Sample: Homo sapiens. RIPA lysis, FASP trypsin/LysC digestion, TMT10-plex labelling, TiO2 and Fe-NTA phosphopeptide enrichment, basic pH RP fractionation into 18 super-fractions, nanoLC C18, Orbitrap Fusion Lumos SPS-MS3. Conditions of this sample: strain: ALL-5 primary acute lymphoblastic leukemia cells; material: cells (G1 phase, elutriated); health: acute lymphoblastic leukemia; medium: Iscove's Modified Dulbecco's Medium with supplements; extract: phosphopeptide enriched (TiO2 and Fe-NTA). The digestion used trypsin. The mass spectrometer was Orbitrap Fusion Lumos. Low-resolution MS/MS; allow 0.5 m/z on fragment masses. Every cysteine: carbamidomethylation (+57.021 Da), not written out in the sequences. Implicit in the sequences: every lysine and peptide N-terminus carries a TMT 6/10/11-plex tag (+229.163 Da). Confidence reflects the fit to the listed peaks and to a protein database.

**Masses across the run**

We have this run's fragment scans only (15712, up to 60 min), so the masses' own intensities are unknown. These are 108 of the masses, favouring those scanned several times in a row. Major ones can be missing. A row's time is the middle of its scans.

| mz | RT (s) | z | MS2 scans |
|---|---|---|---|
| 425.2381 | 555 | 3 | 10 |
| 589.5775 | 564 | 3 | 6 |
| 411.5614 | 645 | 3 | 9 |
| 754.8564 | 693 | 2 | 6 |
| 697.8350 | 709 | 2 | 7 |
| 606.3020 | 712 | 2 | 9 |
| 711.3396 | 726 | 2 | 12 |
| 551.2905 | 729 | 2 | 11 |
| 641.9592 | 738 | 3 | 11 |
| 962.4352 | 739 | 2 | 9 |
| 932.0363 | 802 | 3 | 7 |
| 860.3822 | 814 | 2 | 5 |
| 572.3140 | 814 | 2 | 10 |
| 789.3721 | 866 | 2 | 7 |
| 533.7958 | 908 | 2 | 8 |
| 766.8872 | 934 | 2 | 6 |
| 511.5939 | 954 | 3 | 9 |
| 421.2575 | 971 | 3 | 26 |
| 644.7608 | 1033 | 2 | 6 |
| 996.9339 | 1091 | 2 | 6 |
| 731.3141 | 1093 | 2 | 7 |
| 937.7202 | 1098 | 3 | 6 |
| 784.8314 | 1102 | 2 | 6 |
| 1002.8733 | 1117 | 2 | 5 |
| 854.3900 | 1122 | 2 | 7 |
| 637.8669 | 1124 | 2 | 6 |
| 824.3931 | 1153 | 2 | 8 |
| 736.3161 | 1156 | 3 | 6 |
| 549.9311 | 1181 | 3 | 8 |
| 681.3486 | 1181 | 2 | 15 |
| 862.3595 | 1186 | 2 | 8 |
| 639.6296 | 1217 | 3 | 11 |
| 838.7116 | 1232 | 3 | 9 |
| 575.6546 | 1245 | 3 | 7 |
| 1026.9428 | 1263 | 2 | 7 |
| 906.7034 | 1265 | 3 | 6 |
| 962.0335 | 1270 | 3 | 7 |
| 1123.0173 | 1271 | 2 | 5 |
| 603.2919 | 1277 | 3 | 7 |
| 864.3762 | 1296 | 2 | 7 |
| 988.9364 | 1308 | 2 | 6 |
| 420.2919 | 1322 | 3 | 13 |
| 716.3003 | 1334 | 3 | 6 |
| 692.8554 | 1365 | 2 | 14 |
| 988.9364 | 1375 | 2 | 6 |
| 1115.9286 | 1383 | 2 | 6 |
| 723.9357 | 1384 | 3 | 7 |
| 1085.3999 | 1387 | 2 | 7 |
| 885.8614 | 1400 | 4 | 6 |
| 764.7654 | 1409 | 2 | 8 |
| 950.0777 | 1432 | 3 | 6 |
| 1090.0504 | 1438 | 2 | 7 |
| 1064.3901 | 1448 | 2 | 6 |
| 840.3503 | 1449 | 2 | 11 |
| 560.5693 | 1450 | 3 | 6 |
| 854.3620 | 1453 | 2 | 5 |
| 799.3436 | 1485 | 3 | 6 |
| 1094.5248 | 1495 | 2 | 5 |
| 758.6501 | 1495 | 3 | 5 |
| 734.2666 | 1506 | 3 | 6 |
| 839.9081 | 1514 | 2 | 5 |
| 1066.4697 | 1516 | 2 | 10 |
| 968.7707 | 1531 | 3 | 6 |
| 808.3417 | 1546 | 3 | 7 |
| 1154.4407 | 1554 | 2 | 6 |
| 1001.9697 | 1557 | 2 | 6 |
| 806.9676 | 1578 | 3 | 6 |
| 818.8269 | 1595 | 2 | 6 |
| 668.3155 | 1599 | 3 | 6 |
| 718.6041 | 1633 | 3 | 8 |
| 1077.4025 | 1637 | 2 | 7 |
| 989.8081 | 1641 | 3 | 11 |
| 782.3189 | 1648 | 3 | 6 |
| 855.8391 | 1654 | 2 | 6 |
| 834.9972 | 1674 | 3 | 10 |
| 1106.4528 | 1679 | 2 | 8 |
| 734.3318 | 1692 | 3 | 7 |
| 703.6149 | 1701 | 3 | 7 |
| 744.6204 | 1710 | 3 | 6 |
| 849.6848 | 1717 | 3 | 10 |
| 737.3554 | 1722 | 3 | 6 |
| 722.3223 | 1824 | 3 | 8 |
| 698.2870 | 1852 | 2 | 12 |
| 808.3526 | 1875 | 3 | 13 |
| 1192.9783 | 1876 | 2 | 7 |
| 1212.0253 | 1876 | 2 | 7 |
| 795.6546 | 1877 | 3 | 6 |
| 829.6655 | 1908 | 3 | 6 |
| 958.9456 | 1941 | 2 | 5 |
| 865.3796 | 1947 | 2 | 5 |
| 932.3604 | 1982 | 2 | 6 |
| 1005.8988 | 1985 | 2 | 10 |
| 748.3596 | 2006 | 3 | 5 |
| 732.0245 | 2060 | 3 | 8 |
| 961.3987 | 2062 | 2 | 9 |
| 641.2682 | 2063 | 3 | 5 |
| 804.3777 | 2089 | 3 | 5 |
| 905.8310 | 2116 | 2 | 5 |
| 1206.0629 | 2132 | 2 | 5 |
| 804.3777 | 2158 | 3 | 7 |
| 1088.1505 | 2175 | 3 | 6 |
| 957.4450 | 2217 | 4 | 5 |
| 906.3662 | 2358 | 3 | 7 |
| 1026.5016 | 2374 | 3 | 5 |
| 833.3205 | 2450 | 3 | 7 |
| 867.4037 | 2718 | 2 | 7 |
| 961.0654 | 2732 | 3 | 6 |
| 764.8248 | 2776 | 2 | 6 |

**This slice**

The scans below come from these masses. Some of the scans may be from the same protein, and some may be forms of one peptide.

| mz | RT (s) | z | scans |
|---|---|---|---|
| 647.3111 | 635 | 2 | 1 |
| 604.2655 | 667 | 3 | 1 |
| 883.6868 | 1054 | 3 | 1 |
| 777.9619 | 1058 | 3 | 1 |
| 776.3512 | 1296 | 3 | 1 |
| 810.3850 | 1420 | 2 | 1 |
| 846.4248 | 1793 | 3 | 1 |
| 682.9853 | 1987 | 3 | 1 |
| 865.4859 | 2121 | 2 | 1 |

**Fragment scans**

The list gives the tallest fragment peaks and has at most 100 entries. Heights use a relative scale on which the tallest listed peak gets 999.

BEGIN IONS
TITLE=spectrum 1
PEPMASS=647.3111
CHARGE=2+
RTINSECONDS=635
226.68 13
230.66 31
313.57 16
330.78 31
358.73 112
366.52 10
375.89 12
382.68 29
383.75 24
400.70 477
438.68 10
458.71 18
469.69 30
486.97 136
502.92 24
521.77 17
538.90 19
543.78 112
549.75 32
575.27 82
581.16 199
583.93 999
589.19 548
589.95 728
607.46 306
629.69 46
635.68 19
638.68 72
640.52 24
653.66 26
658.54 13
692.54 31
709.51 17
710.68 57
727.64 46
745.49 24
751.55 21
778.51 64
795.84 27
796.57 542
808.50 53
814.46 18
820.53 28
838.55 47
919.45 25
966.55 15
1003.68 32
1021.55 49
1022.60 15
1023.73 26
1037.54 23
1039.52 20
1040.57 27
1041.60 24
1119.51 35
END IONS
First choice: QQGPSS[Phospho]PQR 90%; else QQGPS[Phospho]SPQR 10%
The peaks do not settle the modification site.
Protein: Mitogen-activated protein kinase-binding protein 1 (MAPKBP1, O60336)
Ions assigned for the leading candidate: 400.70 y3; 751.55 y6; 808.50 y7; 543.78 b3; 640.52 b4; 727.64 b5; 1119.51 b8; 653.66 y6-H3PO4; 838.55 y8-H3PO4; 796.57 b6-H3PO4; 1021.55 b8-H3PO4; 638.68 parent-H2O²⁺; 1022.60 b8-H3PO4 iso1

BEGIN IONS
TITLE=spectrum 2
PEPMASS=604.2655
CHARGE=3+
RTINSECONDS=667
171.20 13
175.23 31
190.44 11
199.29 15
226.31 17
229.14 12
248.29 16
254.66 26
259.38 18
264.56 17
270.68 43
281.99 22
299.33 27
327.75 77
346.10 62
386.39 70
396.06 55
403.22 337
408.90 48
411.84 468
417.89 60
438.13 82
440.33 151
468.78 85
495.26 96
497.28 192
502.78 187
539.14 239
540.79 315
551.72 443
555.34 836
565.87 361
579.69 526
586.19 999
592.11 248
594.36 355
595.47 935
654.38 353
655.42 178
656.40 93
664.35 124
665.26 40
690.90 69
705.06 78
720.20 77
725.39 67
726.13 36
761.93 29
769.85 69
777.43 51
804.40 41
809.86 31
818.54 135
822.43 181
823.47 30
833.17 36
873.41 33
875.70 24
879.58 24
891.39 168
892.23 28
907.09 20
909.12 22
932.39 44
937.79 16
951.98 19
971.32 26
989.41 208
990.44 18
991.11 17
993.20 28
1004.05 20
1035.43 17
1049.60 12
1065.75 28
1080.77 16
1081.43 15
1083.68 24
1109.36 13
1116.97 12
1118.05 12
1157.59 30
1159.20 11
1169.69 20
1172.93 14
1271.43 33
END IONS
First choice: SS[Phospho]GGGYGGGPAGGHGGNR 65%; else S[Phospho]SGGGYGGGPAGGHGGNR 35%
The peaks do not settle the modification site.
Protein: ATP-dependent DNA/RNA helicase DHX36 (DHX36, Q9H2U1)
Ions assigned for the leading candidate: 175.23 y1; 346.10 y3; 403.22 y4; 270.68 y5²⁺; 299.33 y6²⁺; 654.38 y7; 327.75 y7²⁺; 725.39 y8; 822.43 y9; 411.84 y9²⁺; 879.58 y10; 440.33 y10²⁺; 468.78 y11²⁺; 497.28 y12²⁺; 664.35 y16²⁺; 932.39 b8; 989.41 b9; 1157.59 b11; 579.69 b11²⁺; 1271.43 b13; 705.06 b14²⁺; 761.93 b16²⁺; 777.43 b7-H3PO4; 891.39 b9-H3PO4; 769.85 b17-H3PO4²⁺; 809.86 b17-H2O²⁺; 818.54 b6 or b17²⁺; 655.42 y7 iso1; 823.47 y9 iso1; 892.23 b9-H3PO4 iso1; 990.44 b9 iso1

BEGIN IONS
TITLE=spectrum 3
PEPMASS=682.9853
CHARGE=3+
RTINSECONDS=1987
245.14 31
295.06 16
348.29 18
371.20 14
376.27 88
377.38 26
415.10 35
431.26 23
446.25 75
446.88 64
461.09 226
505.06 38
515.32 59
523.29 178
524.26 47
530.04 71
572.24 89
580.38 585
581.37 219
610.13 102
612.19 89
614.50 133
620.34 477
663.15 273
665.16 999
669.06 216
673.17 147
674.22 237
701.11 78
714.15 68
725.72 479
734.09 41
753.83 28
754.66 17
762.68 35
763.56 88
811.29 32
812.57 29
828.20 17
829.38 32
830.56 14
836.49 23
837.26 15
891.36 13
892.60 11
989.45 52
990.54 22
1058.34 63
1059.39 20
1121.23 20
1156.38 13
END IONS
First choice: AYS[Phospho]PTCS[Phospho]PTLGFK 50%; else AY[Phospho]SPTCS[Phospho]PTLGFK 45%
The peaks do not settle the modification site.
Protein: Transcription factor Gibbin (AHDC1, Q5TGY3)
Ions assigned for the leading candidate: 376.27 y1; 523.29 y2; 580.38 y3; 610.13 y8²⁺; 829.38 b5; 989.45 b6; 1156.38 b7; 836.49 b12²⁺; 811.29 b5-H2O; 669.06 b9-H2O²⁺; 725.72 b10-H2O²⁺; 714.15 b11-H3PO4²⁺; 753.83 b11-H2O²⁺; 377.38 y1 iso1; 524.26 y2 iso1; 581.37 y3 iso1; 830.56 b5 iso1; 990.54 b6 iso1

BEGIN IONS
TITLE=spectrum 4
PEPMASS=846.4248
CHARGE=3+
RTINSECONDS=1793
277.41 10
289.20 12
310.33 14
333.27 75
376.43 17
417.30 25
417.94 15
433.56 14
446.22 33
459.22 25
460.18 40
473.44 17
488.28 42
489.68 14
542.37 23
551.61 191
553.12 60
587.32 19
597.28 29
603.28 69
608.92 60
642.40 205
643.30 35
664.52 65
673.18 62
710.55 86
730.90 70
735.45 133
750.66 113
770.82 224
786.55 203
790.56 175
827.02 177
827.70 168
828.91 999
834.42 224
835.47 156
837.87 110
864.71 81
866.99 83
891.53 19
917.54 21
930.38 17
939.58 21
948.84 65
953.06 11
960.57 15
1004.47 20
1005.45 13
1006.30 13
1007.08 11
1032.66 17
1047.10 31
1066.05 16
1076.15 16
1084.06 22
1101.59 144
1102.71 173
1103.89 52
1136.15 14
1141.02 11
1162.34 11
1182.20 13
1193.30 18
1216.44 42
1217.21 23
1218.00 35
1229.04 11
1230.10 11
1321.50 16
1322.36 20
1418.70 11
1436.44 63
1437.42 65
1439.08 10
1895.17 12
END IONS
First choice: AS[Phospho]PVAVGSSGAGADPSFQPVLSAR 99%
Protein: Transcription factor Gibbin (AHDC1, Q5TGY3)
Ions assigned: 333.27 y3; 446.22 y4; 642.40 y6; 917.54 y8; 459.22 y8²⁺; 1101.59 y10; 551.61 y10²⁺; 1216.44 y11; 608.92 y11²⁺; 673.18 y13²⁺; 735.45 b5; 834.42 b6; 948.84 b18²⁺; 939.58 b18-H2O²⁺; 643.30 y6 iso1

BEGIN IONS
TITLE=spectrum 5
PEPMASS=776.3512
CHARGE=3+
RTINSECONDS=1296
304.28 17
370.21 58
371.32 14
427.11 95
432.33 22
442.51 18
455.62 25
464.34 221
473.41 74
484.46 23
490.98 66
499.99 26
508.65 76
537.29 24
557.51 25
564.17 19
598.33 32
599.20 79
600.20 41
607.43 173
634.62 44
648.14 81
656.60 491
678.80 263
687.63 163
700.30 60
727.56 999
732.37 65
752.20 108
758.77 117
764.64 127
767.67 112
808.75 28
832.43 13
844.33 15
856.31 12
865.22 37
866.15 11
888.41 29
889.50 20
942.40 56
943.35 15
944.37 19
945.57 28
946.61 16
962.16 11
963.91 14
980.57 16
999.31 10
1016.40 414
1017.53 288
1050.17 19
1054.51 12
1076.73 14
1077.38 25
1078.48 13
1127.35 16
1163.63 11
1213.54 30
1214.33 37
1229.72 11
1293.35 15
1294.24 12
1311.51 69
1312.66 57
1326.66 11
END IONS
First choice: GSYYSTGAPSGQTELS[Phospho]QER 95%
Protein: Transcription factor Gibbin (AHDC1, Q5TGY3)
Ions assigned: 599.20 y4; 942.40 y7; 1214.33 y10; 1311.51 y11; 656.60 y11²⁺; 537.29 b3; 700.30 b4; 888.41 b6; 1016.40 b8; 557.51 b9²⁺; 844.33 y7-H3PO4; 1213.54 y11-H3PO4; 607.43 y11-H3PO4²⁺; 600.20 y4 iso1; 889.50 b6 iso1; 943.35 y7 iso1; 1017.53 b8 iso1; 1312.66 y11 iso1

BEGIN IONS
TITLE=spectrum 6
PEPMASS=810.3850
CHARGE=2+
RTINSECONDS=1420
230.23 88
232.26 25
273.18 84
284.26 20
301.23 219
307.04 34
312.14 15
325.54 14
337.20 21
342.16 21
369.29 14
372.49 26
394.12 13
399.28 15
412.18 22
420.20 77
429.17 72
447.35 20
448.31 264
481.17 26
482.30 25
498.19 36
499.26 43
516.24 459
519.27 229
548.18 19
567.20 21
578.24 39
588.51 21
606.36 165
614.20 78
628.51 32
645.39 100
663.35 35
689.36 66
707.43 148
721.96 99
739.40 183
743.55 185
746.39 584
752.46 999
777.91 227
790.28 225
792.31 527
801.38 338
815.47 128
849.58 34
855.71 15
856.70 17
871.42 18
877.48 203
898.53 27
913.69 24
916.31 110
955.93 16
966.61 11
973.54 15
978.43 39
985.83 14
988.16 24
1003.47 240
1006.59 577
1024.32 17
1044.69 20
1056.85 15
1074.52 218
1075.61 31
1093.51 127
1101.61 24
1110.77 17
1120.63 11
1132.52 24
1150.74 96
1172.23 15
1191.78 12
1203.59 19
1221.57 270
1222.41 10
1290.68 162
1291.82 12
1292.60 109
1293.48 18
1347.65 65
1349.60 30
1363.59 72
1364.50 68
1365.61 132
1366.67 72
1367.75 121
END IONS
First choice: AFASTGLESGAS[Phospho]GR 95%
Protein: Transcription factor Gibbin (AHDC1, Q5TGY3)
Ions assigned: 232.26 y2; 614.20 y6; 1101.61 y11; 448.31 b2; 519.27 b3; 606.36 b4; 707.43 b5; 877.48 b7; 1006.59 b8; 1093.51 b9; 1150.74 b10; 429.17 y5-H3PO4; 516.24 y6-H3PO4; 645.39 y7-H3PO4; 815.47 y9-H3PO4; 1003.47 y11-H3PO4; 1074.52 y12-H3PO4; 689.36 b5-H2O; 746.39 b6-H2O; 1132.52 b10-H2O; 1203.59 b11-H2O; 1290.68 b12-H3PO4; 1347.65 b13-H3PO4; 273.18 a1; 849.58 a7; 301.23 b1 or y3-H3PO4; 1221.57 y13-H3PO4 or b11; 801.38 parent-H2O²⁺; 1291.82 b12-H3PO4 iso1

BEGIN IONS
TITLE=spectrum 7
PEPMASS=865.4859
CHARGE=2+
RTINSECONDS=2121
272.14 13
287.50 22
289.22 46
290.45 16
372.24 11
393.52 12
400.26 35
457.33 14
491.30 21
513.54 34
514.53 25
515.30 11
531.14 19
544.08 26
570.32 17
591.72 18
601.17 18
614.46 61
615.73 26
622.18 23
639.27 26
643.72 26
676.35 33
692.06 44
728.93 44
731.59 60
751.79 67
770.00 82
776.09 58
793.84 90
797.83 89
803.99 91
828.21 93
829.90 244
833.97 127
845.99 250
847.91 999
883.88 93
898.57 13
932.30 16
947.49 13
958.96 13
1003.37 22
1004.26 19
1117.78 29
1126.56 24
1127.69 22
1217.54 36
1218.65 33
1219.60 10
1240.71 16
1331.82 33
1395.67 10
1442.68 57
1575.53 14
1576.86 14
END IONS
First choice: GLITIAAQELSDNR 90%
Protein: Copine-2 (CPNE2, Q96FN4)
Ions assigned: 289.22 y2; 491.30 y4; 1003.37 y9; 1217.54 y11; 400.26 b2; 513.54 b3; 614.46 b4; 1126.56 b9; 1218.65 y11 iso1

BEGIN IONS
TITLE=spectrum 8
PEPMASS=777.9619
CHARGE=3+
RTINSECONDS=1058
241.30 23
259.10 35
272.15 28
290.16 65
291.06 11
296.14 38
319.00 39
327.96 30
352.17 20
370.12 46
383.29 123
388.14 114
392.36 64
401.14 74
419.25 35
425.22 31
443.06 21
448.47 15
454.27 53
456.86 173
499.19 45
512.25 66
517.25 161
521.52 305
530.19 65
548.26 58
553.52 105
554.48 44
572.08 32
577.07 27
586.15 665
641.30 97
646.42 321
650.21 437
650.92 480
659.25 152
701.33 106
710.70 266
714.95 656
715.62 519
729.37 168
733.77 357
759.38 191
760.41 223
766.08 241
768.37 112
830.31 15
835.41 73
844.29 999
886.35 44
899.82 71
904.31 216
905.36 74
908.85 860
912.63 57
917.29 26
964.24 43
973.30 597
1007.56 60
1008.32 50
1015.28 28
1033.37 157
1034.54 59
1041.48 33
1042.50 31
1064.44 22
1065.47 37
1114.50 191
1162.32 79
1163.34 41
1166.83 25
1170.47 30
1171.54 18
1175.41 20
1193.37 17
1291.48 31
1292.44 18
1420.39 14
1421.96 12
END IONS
First choice: SHVTEEEEEEEEEESDS[Phospho] 95%
Protein: snRNA-activating protein complex subunit 5 (SNAPC5, O75971)
Ions assigned: 388.14 y3; 517.25 y4; 646.42 y5; 904.31 y7; 1033.37 y8; 1162.32 y9; 1291.48 y10; 1420.39 y11; 454.27 b2; 553.52 b3; 392.36 b5²⁺; 912.63 b6; 456.86 b6²⁺; 1041.48 b7; 521.52 b7²⁺; 1170.47 b8; 586.15 b8²⁺; 650.21 b9²⁺; 714.95 b10²⁺; 844.29 b12²⁺; 908.85 b13²⁺; 973.30 b14²⁺; 290.16 y3-H3PO4; 370.12 y3-H2O; 419.25 y4-H3PO4; 499.19 y4-H2O; 548.26 y5-H3PO4; 886.35 y7-H2O; 1064.44 y9-H3PO4; 1193.37 y10-H3PO4; 383.29 b5-H2O²⁺; 641.30 b9-H2O²⁺; 1007.56 b15-H2O²⁺; 554.48 b3 iso1; 905.36 y7 iso1; 1034.54 y8 iso1; 1163.34 y9 iso1; 1171.54 b8 iso1; 1292.44 y10 iso1

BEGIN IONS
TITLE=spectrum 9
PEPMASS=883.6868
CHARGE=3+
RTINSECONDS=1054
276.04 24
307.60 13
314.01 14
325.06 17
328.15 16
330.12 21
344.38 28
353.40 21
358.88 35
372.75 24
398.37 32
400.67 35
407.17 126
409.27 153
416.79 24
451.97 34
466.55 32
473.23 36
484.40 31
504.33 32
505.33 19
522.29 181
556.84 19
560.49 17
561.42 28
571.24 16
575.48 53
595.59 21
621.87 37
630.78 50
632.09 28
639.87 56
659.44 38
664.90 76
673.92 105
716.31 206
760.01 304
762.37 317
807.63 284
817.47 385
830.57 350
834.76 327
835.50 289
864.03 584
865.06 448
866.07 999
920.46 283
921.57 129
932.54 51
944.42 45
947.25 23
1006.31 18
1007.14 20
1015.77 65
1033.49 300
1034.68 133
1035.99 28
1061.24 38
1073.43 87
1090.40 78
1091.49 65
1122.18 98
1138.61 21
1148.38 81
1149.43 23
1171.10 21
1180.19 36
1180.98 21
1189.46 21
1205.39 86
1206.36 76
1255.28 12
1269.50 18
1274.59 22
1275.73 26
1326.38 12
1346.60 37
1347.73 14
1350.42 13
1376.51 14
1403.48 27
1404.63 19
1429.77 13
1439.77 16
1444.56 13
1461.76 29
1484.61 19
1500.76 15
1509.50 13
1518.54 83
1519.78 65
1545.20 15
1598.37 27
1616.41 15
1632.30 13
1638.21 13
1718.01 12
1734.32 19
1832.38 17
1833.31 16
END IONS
First choice: NESSDSALGDS[Phospho]ESEDTGHDMTR 75%; else NESSDSALGDSES[Phospho]EDTGHDMTR 20%
The peaks do not settle the modification site.
Protein: Folliculin-interacting protein 1 (FNIP1, Q8TF40)
Ions assigned for the leading candidate: 276.04 y2; 407.17 y3; 522.29 y4; 659.44 y5; 330.12 y5²⁺; 716.31 y6; 358.88 y6²⁺; 817.47 y7; 409.27 y7²⁺; 932.54 y8; 1061.24 y9; 1148.38 y10; 1444.56 y12; 944.42 y17²⁺; 344.38 b1; 473.23 b2; 762.37 b5; 920.46 b7; 1033.49 b8; 1090.40 b9; 1205.39 b10; 1122.18 b19²⁺; 504.33 y4-H2O; 1346.60 y12-H3PO4; 673.92 y12-H3PO4²⁺; 1518.54 y14-H3PO4; 760.01 y14-H3PO4²⁺; 1274.59 b11-H3PO4; 1403.48 b12-H3PO4; 1138.61 b20-H3PO4²⁺; 1189.46 b21-H3PO4²⁺; 1073.43 b9-NH3 or b19-H3PO4²⁺; 921.57 b7 iso1; 1034.68 b8 iso1; 1091.49 b9 iso1; 1149.43 y10 iso1; 1206.36 b10 iso1; 1347.73 y12-H3PO4 iso1; 1404.63 b12-H3PO4 iso1

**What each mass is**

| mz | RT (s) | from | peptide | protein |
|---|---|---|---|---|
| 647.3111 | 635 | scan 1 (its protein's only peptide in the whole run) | QQGPSS[Phospho]PQR (site uncertain) | MAPKBP1 (rests on one peptide) |
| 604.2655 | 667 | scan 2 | SS[Phospho]GGGYGGGPAGGHGGNR (site uncertain) | DHX36 |
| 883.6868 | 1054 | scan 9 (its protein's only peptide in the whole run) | NESSDSALGDS[Phospho]ESEDTGHDMTR (site uncertain) | FNIP1 (rests on one peptide) |
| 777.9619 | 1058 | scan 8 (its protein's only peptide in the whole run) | SHVTEEEEEEEEEESDS[Phospho] | SNAPC5 (rests on one peptide) |
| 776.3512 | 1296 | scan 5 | GSYYSTGAPSGQTELS[Phospho]QER | AHDC1 |
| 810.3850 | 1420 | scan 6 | AFASTGLESGAS[Phospho]GR | AHDC1 |
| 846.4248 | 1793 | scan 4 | AS[Phospho]PVAVGSSGAGADPSFQPVLSAR | AHDC1 |
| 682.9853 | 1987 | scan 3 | AYS[Phospho]PTCS[Phospho]PTLGFK (site uncertain) | AHDC1 |
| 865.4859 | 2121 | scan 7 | GLITIAAQELSDNR | CPNE2 |

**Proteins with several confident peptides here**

- Scans 3, 4, 5 and 6: 4 peptides of Transcription factor Gibbin (AHDC1, Q5TGY3). These scans cover residues 800-832, 895-918 and 1397-1409 of its 1603 residues.